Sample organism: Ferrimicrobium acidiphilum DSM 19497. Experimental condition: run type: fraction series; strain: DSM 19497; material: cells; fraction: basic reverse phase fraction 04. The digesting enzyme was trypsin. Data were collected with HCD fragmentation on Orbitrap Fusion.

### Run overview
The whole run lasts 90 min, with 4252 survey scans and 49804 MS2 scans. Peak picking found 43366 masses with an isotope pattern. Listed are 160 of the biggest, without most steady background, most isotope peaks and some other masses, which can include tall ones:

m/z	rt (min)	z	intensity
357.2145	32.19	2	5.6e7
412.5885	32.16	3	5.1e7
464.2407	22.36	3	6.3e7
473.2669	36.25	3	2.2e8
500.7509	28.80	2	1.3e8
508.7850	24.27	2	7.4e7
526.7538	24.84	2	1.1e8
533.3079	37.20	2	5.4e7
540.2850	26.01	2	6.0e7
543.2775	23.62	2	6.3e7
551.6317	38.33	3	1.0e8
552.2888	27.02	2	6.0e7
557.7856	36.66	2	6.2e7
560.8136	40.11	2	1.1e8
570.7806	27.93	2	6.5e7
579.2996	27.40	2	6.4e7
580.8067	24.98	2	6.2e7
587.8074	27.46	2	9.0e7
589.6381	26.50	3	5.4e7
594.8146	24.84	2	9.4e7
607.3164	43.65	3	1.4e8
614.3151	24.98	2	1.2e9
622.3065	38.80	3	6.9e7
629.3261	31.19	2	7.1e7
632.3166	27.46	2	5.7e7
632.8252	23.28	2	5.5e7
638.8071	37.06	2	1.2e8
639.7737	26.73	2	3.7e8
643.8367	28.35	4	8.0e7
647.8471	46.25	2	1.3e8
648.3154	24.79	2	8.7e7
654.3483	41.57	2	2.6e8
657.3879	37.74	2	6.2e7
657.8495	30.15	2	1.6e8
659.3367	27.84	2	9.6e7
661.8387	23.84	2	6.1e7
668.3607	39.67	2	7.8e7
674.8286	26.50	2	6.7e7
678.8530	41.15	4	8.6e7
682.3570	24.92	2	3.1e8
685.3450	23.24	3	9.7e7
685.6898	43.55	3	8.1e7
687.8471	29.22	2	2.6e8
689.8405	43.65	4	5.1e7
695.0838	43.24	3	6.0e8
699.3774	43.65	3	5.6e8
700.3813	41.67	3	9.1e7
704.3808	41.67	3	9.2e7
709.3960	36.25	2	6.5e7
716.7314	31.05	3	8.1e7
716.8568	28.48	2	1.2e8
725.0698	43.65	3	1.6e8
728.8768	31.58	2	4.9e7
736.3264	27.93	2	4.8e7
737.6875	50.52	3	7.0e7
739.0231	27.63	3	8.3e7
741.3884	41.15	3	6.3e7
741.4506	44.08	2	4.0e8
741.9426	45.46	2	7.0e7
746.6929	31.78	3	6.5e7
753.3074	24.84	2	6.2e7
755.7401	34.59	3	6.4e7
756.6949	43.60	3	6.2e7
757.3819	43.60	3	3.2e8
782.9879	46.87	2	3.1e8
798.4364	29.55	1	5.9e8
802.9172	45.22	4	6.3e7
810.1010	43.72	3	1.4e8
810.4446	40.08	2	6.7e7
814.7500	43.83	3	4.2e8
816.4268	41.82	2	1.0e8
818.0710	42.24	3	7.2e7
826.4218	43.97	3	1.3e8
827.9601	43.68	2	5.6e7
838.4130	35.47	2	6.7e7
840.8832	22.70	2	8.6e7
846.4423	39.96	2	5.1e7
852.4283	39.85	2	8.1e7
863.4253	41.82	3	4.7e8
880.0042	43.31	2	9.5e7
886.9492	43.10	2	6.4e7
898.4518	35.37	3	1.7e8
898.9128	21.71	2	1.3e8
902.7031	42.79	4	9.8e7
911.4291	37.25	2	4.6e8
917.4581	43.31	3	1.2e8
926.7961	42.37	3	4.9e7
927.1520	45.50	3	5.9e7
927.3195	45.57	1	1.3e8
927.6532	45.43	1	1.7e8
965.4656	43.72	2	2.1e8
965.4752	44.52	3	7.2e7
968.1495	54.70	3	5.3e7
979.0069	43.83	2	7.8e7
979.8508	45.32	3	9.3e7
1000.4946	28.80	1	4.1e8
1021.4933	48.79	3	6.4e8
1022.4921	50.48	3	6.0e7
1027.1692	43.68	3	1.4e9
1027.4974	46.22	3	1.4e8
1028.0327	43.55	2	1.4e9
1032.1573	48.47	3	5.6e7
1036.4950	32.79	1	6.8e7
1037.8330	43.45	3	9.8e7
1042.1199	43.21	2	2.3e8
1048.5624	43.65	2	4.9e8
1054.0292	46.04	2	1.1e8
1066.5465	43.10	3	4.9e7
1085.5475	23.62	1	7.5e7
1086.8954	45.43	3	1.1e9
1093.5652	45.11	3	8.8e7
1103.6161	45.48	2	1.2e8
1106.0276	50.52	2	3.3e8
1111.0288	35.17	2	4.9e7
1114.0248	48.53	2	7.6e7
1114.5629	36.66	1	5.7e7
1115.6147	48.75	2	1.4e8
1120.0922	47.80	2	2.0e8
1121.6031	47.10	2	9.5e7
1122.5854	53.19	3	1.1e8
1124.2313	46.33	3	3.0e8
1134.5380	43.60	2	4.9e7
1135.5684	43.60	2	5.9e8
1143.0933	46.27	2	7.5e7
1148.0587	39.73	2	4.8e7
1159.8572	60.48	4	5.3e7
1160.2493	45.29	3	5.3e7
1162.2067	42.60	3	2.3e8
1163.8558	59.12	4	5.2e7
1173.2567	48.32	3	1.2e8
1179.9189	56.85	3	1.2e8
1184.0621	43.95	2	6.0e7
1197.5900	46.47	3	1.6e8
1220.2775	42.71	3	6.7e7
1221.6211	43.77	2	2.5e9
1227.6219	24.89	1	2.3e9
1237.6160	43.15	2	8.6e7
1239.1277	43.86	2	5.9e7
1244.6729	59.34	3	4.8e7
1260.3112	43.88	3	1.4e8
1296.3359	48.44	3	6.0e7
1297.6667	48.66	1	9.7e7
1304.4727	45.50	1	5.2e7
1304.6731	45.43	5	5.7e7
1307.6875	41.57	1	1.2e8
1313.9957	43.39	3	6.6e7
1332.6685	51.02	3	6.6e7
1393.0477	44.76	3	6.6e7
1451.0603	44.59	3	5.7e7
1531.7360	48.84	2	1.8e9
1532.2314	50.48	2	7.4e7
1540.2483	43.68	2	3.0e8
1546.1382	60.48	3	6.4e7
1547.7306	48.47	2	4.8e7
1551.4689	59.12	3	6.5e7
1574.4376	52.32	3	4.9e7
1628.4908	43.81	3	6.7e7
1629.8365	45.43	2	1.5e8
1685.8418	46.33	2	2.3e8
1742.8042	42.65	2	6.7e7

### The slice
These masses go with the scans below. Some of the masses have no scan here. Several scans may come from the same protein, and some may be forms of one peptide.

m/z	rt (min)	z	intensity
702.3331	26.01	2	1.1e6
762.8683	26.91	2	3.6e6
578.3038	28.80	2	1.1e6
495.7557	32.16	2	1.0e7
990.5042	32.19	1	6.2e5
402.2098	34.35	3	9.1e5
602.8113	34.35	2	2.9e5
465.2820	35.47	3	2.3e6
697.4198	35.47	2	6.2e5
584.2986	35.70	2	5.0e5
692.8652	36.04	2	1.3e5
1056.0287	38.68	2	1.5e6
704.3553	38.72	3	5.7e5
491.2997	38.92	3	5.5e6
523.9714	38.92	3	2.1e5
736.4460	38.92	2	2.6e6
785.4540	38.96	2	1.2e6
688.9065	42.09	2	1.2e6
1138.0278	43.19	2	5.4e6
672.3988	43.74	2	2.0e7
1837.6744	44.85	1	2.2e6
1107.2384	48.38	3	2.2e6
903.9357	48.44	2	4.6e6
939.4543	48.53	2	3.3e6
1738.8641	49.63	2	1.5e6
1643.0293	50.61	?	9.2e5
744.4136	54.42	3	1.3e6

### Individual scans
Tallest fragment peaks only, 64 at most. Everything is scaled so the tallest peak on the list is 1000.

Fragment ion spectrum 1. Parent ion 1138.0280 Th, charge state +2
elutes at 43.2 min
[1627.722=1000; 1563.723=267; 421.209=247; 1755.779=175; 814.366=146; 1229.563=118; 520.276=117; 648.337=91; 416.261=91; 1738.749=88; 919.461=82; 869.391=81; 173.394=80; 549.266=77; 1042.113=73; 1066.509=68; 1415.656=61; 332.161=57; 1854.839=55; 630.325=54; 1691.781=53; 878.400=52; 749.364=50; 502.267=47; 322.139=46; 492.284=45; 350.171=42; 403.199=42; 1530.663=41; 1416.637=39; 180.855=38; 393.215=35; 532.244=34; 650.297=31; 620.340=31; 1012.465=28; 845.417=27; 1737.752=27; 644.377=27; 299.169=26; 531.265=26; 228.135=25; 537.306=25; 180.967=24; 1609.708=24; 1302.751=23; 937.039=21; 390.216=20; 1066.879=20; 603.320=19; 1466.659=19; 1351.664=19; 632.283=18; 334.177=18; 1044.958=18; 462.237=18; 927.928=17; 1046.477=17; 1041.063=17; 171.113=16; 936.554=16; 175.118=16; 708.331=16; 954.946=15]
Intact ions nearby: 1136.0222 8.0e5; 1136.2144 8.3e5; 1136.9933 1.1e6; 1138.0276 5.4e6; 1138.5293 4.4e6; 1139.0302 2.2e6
Peak labels: 171.113: int AV; 175.118: y(1); 228.135: int VQ; 299.169: int AVQ; 322.139: int SYA; 332.161: b(3)-H2O; 334.177: int YAV; 350.171: b(3); 393.215: a(4); 403.199: b(4)-H2O; 416.261: y(4); 421.209: b(4); 462.237: int YAVQ; 492.284: a(5); 502.267: b(5)-H2O; 520.276: b(5); 620.340: a(6); 630.325: b(6)-H2O; 644.377: y(6); 648.337: b(6); 708.331: y(11)++; 814.366: y(13)++; 845.417: y(7)-NH3; 869.391: y(14)-H2O++; 878.400: y(14)++; 919.461: y(8); 927.928: y(15)++; 954.946: y(16)-NH3++; 1046.477: b(9); 1066.509: y(9); 1229.563: y(10); 1415.656: y(11); 1530.663: y(12); 1563.723: y(13)-CH4SO; 1609.708: y(13)-H2O; 1627.722: y(13); 1691.781: y(14)-CH4SO; 1737.752: y(14)-H2O; 1738.749: y(14)-NH3; 1755.779: y(14); 1854.839: y(15)
Candidate peptides:
1) VSYAVQPDWYM[Oxidation]GW[Dioxidation]LDGALR (90%)
Protein: Cytochrome bc1 complex cytochrome b subunit (qcrB, A0A0D8FWC6)

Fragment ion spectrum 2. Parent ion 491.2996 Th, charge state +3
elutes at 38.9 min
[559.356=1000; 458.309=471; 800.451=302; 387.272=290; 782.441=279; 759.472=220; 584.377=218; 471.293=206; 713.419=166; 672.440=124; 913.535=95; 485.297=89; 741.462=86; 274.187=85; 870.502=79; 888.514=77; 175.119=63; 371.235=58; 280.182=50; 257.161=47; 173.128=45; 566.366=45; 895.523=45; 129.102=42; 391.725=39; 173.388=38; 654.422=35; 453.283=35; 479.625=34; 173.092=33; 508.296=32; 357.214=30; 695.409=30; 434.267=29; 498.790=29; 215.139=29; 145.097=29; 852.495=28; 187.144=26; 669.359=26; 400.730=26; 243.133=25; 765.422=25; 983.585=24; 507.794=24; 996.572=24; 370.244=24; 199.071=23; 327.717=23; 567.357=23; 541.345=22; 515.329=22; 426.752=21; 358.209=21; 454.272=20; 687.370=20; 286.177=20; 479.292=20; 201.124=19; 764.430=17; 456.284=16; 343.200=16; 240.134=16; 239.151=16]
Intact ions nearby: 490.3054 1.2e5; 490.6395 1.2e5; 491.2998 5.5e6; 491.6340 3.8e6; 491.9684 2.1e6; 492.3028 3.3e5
Peak labels: 145.097: int TA-CO; 173.092: int TA; 173.128: int SL-CO; 175.119: y(1); 187.144: int TI-CO; 201.124: int SL; 215.139: int TI; 239.151: b(2)-H2O; 240.134: b(2)-NH3; 243.133: int IE; 257.161: b(2); 274.187: y(2); 280.182: y(5)++; 286.177: int LTA; 327.717: y(6)-H2O++; 343.200: int QTI; 357.214: b(6)++; 358.209: b(3); 370.244: y(3)-NH3; 371.235: y(7)-H2O++; 387.272: y(3); 391.725: b(7)-H2O++; 400.730: b(7)++; 453.283: b(4)-H2O; 456.284: int QTII; 458.309: y(4); 471.293: b(4); 485.297: prec-H2O+++; 498.790: b(9)-H2O++; 507.794: b(9)++; 541.345: y(5)-H2O; 559.356: y(5); 566.366: b(5)-H2O; 584.377: b(5); 672.440: y(6); 695.409: b(6)-H2O; 713.419: b(6); 741.462: y(7)-H2O; 759.472: y(7); 782.441: b(7)-H2O; 800.451: b(7); 870.502: y(8)-H2O; 888.514: y(8); 895.523: b(8)-H2O; 913.535: b(8); 983.585: y(9)-H2O; 996.572: b(9)-H2O
Candidate peptides:
1) KQTIIESLTAIVR (99%)
Protein: Delta-aminolevulinic acid dehydratase (hemB, A0A0D8FWJ4)

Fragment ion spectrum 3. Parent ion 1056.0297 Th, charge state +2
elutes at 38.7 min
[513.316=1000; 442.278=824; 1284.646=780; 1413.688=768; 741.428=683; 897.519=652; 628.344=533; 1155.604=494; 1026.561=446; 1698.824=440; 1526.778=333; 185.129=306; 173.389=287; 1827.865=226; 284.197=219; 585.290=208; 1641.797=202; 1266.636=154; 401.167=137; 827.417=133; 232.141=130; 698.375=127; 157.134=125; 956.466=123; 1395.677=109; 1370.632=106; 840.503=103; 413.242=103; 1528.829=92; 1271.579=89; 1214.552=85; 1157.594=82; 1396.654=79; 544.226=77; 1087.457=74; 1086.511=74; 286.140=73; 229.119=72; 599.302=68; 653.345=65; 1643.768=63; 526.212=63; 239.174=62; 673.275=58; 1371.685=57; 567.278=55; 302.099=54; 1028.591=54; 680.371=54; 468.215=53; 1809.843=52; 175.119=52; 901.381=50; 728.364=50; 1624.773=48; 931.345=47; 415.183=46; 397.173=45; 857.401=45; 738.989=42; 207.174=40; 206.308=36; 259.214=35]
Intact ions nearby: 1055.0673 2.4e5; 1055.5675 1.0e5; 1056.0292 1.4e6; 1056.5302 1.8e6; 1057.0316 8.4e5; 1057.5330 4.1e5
Peak labels: 157.134: a(2); 175.119: y(1); 185.129: b(2); 229.119: int VE; 232.141: y(2); 284.197: b(3); 286.140: int VEG; 302.099: int EGD; 401.167: int VEGD; 413.242: b(4); 415.183: int EGDL; 442.278: y(4); 513.316: y(5); 567.278: b(6)-H2O; 585.290: b(6); 628.344: y(6); 698.375: b(7); 741.428: y(7); 827.417: b(8); 840.503: y(8); 897.519: y(9); 956.466: b(9); 1026.561: y(10); 1155.604: y(11); 1214.552: b(11); 1266.636: y(12)-H2O; 1271.579: b(12); 1284.646: y(12); 1370.632: b(13); 1395.677: y(13)-H2O; 1396.654: y(13)-NH3; 1413.688: y(13); 1526.778: y(14); 1624.773: y(15)-NH3; 1641.797: y(15); 1698.824: y(16); 1809.843: y(17)-H2O; 1827.865: y(17)
Candidate peptides:
1) ALVEGDLEEEEGVIDAPLGR (99%)
Protein: Pseudouridine synthase (rluD, A0A0D8FUJ1)

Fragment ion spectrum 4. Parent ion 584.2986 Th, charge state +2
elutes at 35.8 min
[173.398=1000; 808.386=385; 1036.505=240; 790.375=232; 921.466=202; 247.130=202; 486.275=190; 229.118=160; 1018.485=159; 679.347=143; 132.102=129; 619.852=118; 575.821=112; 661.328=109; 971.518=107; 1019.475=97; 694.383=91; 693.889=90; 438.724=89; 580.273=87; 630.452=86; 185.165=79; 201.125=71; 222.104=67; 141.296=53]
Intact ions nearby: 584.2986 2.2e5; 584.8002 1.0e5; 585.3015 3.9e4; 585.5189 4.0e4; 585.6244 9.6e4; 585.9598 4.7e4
Peak labels: 132.102: y(1); 229.118: y(2)-H2O; 247.130: y(2); 580.273: b(5); 661.328: b(6)-H2O; 679.347: b(6); 790.375: b(7)-H2O; 808.386: b(7); 921.466: b(8); 1018.485: b(9)-H2O; 1036.505: b(9)
Candidate peptides:
1) EALHEVELDL (99%)
Protein: Delta-aminolevulinic acid dehydratase (hemB, A0A0D8FWJ4)

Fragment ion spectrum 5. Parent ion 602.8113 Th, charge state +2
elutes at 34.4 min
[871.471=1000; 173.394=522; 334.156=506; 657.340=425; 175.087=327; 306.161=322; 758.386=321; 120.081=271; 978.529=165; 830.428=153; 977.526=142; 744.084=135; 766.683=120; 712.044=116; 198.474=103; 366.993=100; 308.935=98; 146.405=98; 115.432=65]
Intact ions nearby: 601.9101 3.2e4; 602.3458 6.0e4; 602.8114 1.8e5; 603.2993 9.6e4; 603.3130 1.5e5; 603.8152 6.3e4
Peak labels: 120.081: Imm-F; 306.161: a(2); 334.156: b(2); 657.340: y(5); 758.386: y(6); 871.471: y(7)
Candidate peptides:
1) FWITPHFEK (90%)
Protein: Spermatogenesis-associated protein 20-like TRX domain-containing protein (FEAC_24480, A0A0D8FU97)

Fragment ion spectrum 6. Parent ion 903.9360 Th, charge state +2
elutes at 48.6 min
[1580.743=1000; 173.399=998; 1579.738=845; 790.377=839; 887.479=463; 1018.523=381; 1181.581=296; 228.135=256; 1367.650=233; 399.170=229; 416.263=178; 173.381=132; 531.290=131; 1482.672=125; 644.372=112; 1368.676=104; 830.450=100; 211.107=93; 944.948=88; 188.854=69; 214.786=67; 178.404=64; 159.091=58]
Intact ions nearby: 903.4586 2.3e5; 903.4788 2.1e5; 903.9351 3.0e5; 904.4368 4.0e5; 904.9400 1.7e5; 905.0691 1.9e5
Peak labels: 159.091: Imm-W; 211.107: b(2)-NH3; 228.135: b(2); 399.170: int PDW; 416.263: y(4); 531.290: y(5); 644.372: y(6); 790.377: y(13)++; 830.450: y(7); 887.479: y(8); 1018.523: y(9); 1181.581: y(10); 1367.650: y(11); 1482.672: y(12); 1579.738: y(13); 1580.743: y(13) 13C
Candidate peptides:
1) VQPDWYMGWLDGALR (99%)
Protein: Cytochrome bc1 complex cytochrome b subunit (qcrB, A0A0D8FWC6)

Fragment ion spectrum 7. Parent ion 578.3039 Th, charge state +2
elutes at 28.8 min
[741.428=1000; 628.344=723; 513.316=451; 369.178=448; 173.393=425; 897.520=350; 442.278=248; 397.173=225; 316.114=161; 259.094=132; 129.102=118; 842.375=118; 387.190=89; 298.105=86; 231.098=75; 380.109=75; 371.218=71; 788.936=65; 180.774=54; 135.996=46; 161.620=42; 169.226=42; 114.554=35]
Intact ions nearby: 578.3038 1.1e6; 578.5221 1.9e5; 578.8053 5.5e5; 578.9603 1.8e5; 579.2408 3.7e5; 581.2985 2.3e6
Relative to scan 3, the neutral mass is about 955.45 Da lighter. Recurring here: that scan's y(4), y(5), y(6), y(7) and y(9). Moved by the same mass: scan 3's b(11) to 259.094 (b(2) here).
Peak labels: 231.098: a(2); 259.094: b(2); 298.105: b(3)-H2O; 316.114: b(3); 371.218: y(7)++; 397.173: b(4)-H2O; 442.278: y(4); 513.316: y(5); 628.344: y(6); 741.428: y(7); 897.520: y(9)
Candidate peptides:
1) EEGVIDAPLGR (99%)
Protein: Pseudouridine synthase (rluD, A0A0D8FUJ1)

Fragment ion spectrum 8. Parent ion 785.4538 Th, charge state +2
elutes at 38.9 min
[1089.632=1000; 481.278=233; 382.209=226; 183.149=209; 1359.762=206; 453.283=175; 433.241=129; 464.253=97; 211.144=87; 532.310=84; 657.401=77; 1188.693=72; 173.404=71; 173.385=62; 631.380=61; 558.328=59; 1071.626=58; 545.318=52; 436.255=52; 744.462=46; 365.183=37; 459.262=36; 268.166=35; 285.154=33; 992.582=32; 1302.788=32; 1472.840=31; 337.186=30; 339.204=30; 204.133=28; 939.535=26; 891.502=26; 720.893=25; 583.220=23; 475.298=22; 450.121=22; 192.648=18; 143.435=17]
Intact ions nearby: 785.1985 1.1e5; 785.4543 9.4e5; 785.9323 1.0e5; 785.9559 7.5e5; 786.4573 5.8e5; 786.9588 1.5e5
Peak labels: 183.149: a(2); 204.133: y(2); 211.144: b(2); 268.166: b(3); 285.154: int IGN; 365.183: b(4)-NH3; 382.209: b(4); 433.241: y(4); 453.283: a(5); 459.262: int PTFL; 464.253: b(5)-NH3; 481.278: b(5); 532.310: y(5); 545.318: y(10)++; 558.328: int PTFLV; 631.380: y(6); 657.401: int PTFLVV; 744.462: y(7); 939.535: b(9); 992.582: y(9); 1071.626: y(10)-H2O; 1089.632: y(10); 1188.693: y(11); 1359.762: y(13); 1472.840: y(14)
Candidate peptides:
1) PIGNVPTFLVVTQGK (99%)
Protein: UPF0056 membrane protein (FEAC_13380, A0A0D8FUQ8)

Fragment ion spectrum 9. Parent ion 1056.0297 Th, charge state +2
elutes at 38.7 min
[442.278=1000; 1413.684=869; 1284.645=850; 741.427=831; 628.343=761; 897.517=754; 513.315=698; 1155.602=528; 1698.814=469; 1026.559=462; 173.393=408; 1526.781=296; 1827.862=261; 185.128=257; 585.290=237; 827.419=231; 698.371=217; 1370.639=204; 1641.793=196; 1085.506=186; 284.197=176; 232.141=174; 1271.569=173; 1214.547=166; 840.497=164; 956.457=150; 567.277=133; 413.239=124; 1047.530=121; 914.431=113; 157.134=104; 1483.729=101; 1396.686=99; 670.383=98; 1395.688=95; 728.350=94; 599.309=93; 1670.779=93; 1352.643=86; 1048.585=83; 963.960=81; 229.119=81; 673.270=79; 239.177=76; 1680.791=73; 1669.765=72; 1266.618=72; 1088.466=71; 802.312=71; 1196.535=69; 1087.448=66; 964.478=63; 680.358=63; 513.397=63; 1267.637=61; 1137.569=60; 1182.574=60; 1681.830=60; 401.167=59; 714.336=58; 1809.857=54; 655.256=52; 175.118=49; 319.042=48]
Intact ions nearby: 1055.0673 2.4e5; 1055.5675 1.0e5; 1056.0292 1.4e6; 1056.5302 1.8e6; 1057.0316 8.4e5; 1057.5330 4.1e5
Same precursor as scan 3 and at about the same time. Shared peaks include scan 3's y(10), y(11), y(12), y(13), y(14), y(15), y(16) and y(17).
Peak labels: 157.134: a(2); 175.118: y(1); 185.128: b(2); 229.119: int VE; 232.141: y(2); 284.197: b(3); 401.167: int VEGD; 413.239: b(4); 442.278: y(4); 513.315: y(5); 567.277: b(6)-H2O; 585.290: b(6); 628.343: y(6); 680.358: b(7)-H2O; 698.371: b(7); 741.427: y(7); 827.419: b(8); 840.497: y(8); 897.517: y(9); 914.431: y(17)++; 956.457: b(9); 963.960: y(18)++; 1026.559: y(10); 1047.530: prec-NH3++; 1085.506: b(10); 1155.602: y(11); 1196.535: b(11)-H2O; 1214.547: b(11); 1266.618: y(12)-H2O; 1267.637: y(12)-NH3; 1271.569: b(12); 1284.645: y(12); 1352.643: b(13)-H2O; 1370.639: b(13); 1395.688: y(13)-H2O; 1396.686: y(13)-H2O 13C; 1413.684: y(13); 1483.729: b(14); 1526.781: y(14); 1641.793: y(15); 1669.765: b(16); 1670.779: b(16) 13C; 1680.791: y(16)-H2O; 1698.814: y(16); 1809.857: y(17)-H2O; 1827.862: y(17)
Candidate peptides:
1) ALVEGDLEEEEGVIDAPLGR (99%)
Protein: Pseudouridine synthase (rluD, A0A0D8FUJ1)

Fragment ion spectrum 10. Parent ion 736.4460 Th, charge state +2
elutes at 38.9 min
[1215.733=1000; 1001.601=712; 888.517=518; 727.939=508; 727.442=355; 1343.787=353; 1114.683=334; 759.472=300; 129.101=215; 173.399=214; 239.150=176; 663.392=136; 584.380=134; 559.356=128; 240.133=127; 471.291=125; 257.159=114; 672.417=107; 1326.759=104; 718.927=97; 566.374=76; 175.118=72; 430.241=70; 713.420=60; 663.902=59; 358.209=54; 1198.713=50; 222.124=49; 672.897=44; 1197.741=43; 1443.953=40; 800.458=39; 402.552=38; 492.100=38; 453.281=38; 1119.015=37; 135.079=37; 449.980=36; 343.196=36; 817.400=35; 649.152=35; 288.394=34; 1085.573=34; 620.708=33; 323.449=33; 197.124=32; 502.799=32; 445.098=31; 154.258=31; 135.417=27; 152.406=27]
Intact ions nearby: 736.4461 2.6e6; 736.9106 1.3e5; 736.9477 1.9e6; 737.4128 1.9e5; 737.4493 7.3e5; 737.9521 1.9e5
The same neutral mass as scan 2, in a different charge state and at about the same time. Shared peaks include that scan's b(4), b(5), b(6), b(7), y(1), y(5), y(7) and y(8).
Peak labels: 175.118: y(1); 239.150: b(2)-H2O; 240.133: b(2)-NH3; 257.159: b(2); 343.196: int QTI; 358.209: b(3); 453.281: b(4)-H2O; 471.291: b(4); 559.356: y(5); 566.374: b(5)-H2O; 584.380: b(5); 663.392: y(12)-H2O++; 713.420: b(6); 727.442: prec-H2O++; 727.939: prec-NH3++; 759.472: y(7); 800.458: b(7); 888.517: y(8); 1001.601: y(9); 1114.683: y(10); 1198.713: b(11); 1215.733: y(11); 1326.759: y(12)-NH3; 1343.787: y(12)
Candidate peptides:
1) KQTIIESLTAIVR (99%)
Protein: Delta-aminolevulinic acid dehydratase (hemB, A0A0D8FWJ4)

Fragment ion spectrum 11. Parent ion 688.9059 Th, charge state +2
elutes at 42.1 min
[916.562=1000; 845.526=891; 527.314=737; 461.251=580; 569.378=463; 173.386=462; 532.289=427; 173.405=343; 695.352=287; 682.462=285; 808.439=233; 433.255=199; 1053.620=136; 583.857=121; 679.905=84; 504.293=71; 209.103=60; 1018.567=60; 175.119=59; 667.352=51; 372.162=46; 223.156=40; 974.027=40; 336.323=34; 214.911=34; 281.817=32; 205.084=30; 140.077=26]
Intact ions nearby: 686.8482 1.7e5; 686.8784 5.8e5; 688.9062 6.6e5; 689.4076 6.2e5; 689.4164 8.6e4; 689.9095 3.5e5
Peak labels: 175.119: y(1); 209.103: int HA; 433.255: a(4); 461.251: b(4); 504.293: a(5); 527.314: y(9)++; 532.289: b(5); 569.378: y(5); 583.857: y(10)++; 679.905: prec-H2O++; 682.462: y(6); 695.352: b(6); 808.439: b(7); 845.526: y(7); 916.562: y(8); 1018.567: b(9); 1053.620: y(9)
Candidate peptides:
1) [Gln->pyro-Glu]-QVIHAYLPLIAR (99%)
Protein: Spermatogenesis-associated protein 20-like TRX domain-containing protein (FEAC_24480, A0A0D8FU97)

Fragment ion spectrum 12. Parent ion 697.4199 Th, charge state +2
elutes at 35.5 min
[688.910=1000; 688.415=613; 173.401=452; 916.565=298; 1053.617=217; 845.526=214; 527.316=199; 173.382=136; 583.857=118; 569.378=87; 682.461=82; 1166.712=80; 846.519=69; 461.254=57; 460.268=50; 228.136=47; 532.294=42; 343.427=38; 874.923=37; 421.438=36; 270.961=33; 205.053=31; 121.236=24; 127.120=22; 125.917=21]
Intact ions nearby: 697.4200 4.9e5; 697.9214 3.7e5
Against scan 11, this peptide measures about 17.03 Da heavier. The peaks in common include scan 11's y(5), y(6), y(7), y(8), y(9), y(9)++ and y(10)++.
Peak labels: 228.136: b(2); 460.268: b(4)-H2O; 461.254: b(4)-NH3; 527.316: y(9)++; 532.294: b(5)-NH3; 569.378: y(5); 583.857: y(10)++; 682.461: y(6); 688.415: prec-H2O++; 688.910: prec-NH3++; 845.526: y(7); 916.565: y(8); 1053.617: y(9); 1166.712: y(10)
Candidate peptides:
1) QVIHAYLPLIAR (99%)
Protein: Spermatogenesis-associated protein 20-like TRX domain-containing protein (FEAC_24480, A0A0D8FU97)

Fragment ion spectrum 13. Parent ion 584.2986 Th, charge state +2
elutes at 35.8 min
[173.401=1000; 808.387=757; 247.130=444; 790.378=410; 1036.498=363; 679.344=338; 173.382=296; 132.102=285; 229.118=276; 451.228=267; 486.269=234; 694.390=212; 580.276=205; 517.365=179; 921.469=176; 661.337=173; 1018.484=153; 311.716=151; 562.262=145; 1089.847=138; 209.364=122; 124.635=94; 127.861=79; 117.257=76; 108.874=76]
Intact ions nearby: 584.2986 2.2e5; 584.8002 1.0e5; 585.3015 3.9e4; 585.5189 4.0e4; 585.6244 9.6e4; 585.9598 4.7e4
The same precursor as scan 4 and at about the same time. The peaks in common include that scan's b(5), b(6), b(7), b(8), b(9), y(1) and y(2).
Peak labels: 132.102: y(1); 229.118: y(2)-H2O; 247.130: y(2); 451.228: b(4); 562.262: b(5)-H2O; 580.276: b(5); 661.337: b(6)-H2O; 679.344: b(6); 790.378: b(7)-H2O; 808.387: b(7); 921.469: b(8); 1018.484: b(9)-H2O; 1036.498: b(9)
Candidate peptides:
1) EALHEVELDL (99%)
Protein: Delta-aminolevulinic acid dehydratase (hemB, A0A0D8FWJ4)

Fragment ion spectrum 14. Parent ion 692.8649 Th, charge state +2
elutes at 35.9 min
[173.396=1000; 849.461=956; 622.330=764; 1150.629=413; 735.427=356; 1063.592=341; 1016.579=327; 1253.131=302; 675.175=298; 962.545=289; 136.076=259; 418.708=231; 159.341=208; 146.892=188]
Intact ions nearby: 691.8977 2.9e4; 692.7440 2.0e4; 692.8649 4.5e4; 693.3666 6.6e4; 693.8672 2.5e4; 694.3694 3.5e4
Peak labels: 136.076: Imm-Y; 622.330: y(5); 849.461: y(7); 962.545: y(8); 1063.592: y(9); 1150.629: y(10)
Candidate peptides:
1) YASTLNISFNVR (99%)
Protein: Cytochrome bc1 complex cytochrome b subunit (qcrB, A0A0D8FWC6)

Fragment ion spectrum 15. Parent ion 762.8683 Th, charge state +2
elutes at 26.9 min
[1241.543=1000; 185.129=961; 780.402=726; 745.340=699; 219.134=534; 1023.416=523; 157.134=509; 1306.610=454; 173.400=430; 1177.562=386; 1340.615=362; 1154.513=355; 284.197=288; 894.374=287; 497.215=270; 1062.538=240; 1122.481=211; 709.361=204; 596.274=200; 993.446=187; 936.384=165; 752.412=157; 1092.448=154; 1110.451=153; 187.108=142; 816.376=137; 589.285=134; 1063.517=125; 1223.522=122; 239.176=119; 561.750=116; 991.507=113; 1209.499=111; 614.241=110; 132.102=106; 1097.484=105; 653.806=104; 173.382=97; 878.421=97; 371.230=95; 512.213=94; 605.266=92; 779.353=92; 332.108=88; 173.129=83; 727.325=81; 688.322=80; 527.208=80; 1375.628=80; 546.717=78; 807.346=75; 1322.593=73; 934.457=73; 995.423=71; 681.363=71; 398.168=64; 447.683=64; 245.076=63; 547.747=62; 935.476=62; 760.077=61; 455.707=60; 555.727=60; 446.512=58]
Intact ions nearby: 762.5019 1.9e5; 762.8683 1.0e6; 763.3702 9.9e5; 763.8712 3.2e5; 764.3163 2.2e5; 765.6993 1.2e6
Peak labels: 132.102: y(1); 157.134: a(2); 185.129: b(2); 187.108: int VS; 219.134: y(2); 245.076: int DE; 284.197: b(3); 332.108: int DES; 371.230: b(4); 398.168: int PGGAD; 527.208: int PGGADE; 589.285: b(14)++; 653.806: b(15)++; 688.322: b(16)-H2O++; 709.361: b(8); 727.325: y(8)-H2O; 745.340: y(8); 752.412: a(9); 780.402: b(9); 816.376: y(9); 991.507: b(12); 1062.538: b(13); 1097.484: y(12); 1154.513: y(13); 1177.562: b(14); 1223.522: y(14)-H2O; 1241.543: y(14); 1306.610: b(15); 1322.593: y(15)-H2O; 1340.615: y(15); 1375.628: b(16)-H2O
Candidate peptides:
1) ALVSGGSHAPGGADESL (99%)
Protein: Cytochrome bc1 complex cytochrome b subunit (qcrB, A0A0D8FWC6)

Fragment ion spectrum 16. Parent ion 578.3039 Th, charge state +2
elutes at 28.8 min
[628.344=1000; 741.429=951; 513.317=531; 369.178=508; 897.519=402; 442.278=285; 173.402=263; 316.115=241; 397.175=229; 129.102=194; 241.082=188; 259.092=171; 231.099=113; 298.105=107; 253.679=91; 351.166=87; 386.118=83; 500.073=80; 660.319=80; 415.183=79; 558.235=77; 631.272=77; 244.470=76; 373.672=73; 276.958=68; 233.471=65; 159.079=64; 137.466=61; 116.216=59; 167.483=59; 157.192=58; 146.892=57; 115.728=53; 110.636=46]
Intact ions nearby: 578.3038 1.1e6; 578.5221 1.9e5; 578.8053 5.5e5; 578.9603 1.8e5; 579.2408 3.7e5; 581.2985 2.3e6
The same precursor as scan 7 and at about the same time. Recurring here: that scan's b(2), b(3), y(4), y(5), y(6), y(7) and y(9).
Peak labels: 231.099: a(2); 241.082: b(2)-H2O; 259.092: b(2); 298.105: b(3)-H2O; 316.115: b(3); 397.175: b(4)-H2O; 415.183: b(4); 442.278: y(4); 513.317: y(5); 628.344: y(6); 741.429: y(7); 897.519: y(9)
Candidate peptides:
1) EEGVIDAPLGR (99%)
Protein: Pseudouridine synthase (rluD, A0A0D8FUJ1)

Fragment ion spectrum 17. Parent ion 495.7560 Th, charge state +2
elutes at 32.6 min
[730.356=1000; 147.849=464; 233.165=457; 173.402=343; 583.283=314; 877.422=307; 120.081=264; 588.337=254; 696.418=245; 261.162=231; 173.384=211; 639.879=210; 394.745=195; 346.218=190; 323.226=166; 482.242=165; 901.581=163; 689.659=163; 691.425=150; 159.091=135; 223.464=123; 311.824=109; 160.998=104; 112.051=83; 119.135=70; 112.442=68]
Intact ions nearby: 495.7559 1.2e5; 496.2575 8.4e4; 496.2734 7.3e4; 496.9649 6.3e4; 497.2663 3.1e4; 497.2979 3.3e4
Peak labels: 120.081: Imm-F; 233.165: a(2); 261.162: b(2); 482.242: y(4); 583.283: y(5); 730.356: y(6); 877.422: y(7)
Candidate peptides:
1) IFFTGSYR (99%)
Protein: Cytochrome bc1 complex cytochrome b subunit (qcrB, A0A0D8FWC6)

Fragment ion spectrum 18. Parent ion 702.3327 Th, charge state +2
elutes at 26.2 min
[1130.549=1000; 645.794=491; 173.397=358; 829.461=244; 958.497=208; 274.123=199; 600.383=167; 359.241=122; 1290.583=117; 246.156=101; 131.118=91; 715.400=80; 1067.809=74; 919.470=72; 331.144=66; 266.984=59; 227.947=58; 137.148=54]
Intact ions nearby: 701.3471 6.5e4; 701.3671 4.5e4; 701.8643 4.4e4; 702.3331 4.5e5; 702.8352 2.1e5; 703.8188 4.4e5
Peak labels: 246.156: y(2); 274.123: b(2); 331.144: b(3); 359.241: y(3); 600.383: y(6); 645.794: y(12)++; 829.461: y(8); 958.497: y(9); 1130.549: y(11); 1290.583: y(12)
Candidate peptides:
1) IC[Carbamidomethyl]GDENDGALIAR (99%)
Protein: Pyrroline-5-carboxylate reductase (proC, A0A0D8FWI9)

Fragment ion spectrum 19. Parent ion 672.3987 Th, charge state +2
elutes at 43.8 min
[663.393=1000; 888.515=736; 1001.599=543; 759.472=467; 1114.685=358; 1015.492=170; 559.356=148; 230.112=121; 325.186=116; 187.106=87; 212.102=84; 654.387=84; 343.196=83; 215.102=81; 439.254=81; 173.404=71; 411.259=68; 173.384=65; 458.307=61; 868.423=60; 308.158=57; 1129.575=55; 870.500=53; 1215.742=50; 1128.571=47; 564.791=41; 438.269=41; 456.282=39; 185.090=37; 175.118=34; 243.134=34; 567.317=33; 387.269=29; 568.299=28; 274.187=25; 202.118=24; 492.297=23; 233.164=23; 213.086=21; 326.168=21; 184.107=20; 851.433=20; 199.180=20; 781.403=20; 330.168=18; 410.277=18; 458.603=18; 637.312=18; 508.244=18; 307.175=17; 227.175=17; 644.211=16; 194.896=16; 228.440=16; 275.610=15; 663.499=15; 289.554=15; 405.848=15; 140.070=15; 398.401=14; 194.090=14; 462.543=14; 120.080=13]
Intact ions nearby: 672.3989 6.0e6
Relative to scan 2, the neutral mass is about 128.09 Da lighter. The peaks in common include that scan's y(1), y(2), y(3), y(4), y(5), y(7) and y(8). Shifted by that mass: that scan's b(3) to 230.112 (b(2) here), b(4) to 343.196 (b(3) here), b(5) to 456.282 (b(4) here).
Peak labels: 175.118: y(1); 199.180: int II-CO; 202.118: a(2); 212.102: b(2)-H2O; 213.086: b(2)-NH3; 227.175: int II; 230.112: b(2); 243.134: int IE; 274.187: y(2); 325.186: b(3)-H2O; 326.168: b(3)-NH3; 330.168: int IES; 343.196: b(3); 387.269: y(3); 438.269: b(4)-H2O; 439.254: b(4)-NH3; 456.282: b(4); 458.307: y(4); 492.297: y(9)-H2O++; 559.356: y(5); 567.317: b(5)-H2O; 568.299: b(5)-NH3; 663.393: prec-H2O++; 759.472: y(7); 870.500: y(8)-H2O; 888.515: y(8); 1001.599: y(9); 1114.685: y(10); 1215.742: y(11)
Candidate peptides:
1) QTIIESLTAIVR (99%)
Protein: Delta-aminolevulinic acid dehydratase (hemB, A0A0D8FWJ4)

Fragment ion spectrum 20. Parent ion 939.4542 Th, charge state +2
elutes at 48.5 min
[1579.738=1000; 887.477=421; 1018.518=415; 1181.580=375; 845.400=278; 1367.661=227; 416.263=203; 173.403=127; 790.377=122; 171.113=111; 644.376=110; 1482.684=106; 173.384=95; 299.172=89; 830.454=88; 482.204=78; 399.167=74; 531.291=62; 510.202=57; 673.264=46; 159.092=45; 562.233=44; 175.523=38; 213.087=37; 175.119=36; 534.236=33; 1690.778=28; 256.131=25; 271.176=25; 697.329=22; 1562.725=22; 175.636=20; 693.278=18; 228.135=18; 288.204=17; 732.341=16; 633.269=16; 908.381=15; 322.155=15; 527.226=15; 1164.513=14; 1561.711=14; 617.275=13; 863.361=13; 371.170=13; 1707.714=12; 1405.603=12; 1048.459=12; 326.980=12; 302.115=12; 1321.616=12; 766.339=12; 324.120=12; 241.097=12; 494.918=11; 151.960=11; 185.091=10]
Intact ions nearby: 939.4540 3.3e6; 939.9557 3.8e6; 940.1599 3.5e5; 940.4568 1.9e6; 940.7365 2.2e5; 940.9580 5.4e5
Relative to scan 6, the neutral mass is about 71.04 Da heavier. Shared peaks include that scan's y(7), y(8), y(9), y(10), y(11), y(12), y(13) and y(13)++. Moved by the same mass: scan 6's b(2) to 299.172 (b(3) here).
Peak labels: 159.092: Imm-W; 171.113: b(2); 175.119: y(1); 185.091: int PD-CO; 213.087: int PD; 228.135: int VQ; 271.176: a(3); 288.204: y(2); 299.172: b(3); 302.115: int DW; 399.167: int PDW; 416.263: y(4); 527.226: int QPDW; 531.291: y(5); 562.233: int PDWY; 644.376: y(6); 697.329: b(6); 790.377: y(13)++; 830.454: y(7); 845.400: y(14)-H2O++; 887.477: y(8); 1018.518: y(9); 1048.459: b(9); 1181.580: y(10); 1367.661: y(11); 1482.684: y(12); 1562.725: y(13)-NH3; 1579.738: y(13); 1690.778: y(14)-NH3
Candidate peptides:
1) AVQPDWYMGWLDGALR (99%)
Protein: Cytochrome bc1 complex cytochrome b subunit (qcrB, A0A0D8FWC6)

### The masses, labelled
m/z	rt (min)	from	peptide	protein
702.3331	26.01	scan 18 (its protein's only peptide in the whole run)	IC[Carbamidomethyl]GDENDGALIAR	proC (rests on one peptide)
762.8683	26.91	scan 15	ALVSGGSHAPGGADESL	qcrB
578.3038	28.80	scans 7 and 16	EEGVIDAPLGR	rluD
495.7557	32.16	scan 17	IFFTGSYR	qcrB
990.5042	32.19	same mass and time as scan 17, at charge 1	IFFTGSYR	qcrB
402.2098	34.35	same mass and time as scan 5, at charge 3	FWITPHFEK	Spermatogenesis-associated protein 20-like TRX domain-containing protein (A0A0D8FU97)
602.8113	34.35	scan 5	FWITPHFEK	Spermatogenesis-associated protein 20-like TRX domain-containing protein (A0A0D8FU97)
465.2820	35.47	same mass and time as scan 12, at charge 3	QVIHAYLPLIAR	Spermatogenesis-associated protein 20-like TRX domain-containing protein (A0A0D8FU97)
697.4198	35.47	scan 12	QVIHAYLPLIAR	Spermatogenesis-associated protein 20-like TRX domain-containing protein (A0A0D8FU97)
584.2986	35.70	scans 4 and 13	EALHEVELDL	hemB
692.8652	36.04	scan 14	YASTLNISFNVR	qcrB
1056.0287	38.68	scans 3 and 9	ALVEGDLEEEEGVIDAPLGR	rluD
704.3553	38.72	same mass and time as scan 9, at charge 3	ALVEGDLEEEEGVIDAPLGR	rluD
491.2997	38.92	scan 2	KQTIIESLTAIVR	hemB
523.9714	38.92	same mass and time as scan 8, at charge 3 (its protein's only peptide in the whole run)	PIGNVPTFLVVTQGK	UPF0056 membrane protein (A0A0D8FUQ8) (rests on one peptide)
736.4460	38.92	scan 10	KQTIIESLTAIVR	hemB
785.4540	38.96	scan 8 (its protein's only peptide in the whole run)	PIGNVPTFLVVTQGK	UPF0056 membrane protein (A0A0D8FUQ8) (rests on one peptide)
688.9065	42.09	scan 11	[Gln->pyro-Glu]-QVIHAYLPLIAR	Spermatogenesis-associated protein 20-like TRX domain-containing protein (A0A0D8FU97)
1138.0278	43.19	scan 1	VSYAVQPDWYM[Oxidation]GW[Dioxidation]LDGALR	qcrB
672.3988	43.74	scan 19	QTIIESLTAIVR	hemB
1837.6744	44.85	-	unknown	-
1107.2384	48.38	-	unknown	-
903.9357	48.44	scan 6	VQPDWYMGWLDGALR	qcrB
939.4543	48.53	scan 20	AVQPDWYMGWLDGALR	qcrB
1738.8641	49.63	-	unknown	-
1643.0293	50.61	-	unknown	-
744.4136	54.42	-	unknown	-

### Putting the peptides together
- Scans 1, 6, 14, 15, 17 and 20: 6 peptides of Cytochrome bc1 complex cytochrome b subunit (qcrB, A0A0D8FWC6). These scans cover residues 88-99, 126-133, 293-311 and 484-500 of its 521 residues.
- Scans 2, 4, 10, 13 and 19: 3 peptides of Delta-aminolevulinic acid dehydratase (hemB, A0A0D8FWJ4). These scans cover residues 231-240 and 294-306 of its 324 residues.
- Scans 3, 7, 9 and 16: 2 peptides of Pseudouridine synthase (rluD, A0A0D8FUJ1). These scans cover residues 176-195 of its 319 residues.
- Scans 5, 11 and 12: 2 peptides of Spermatogenesis-associated protein 20-like TRX domain-containing protein (FEAC_24480, A0A0D8FU97). These scans cover residues 268-276 and 566-577 of its 666 residues.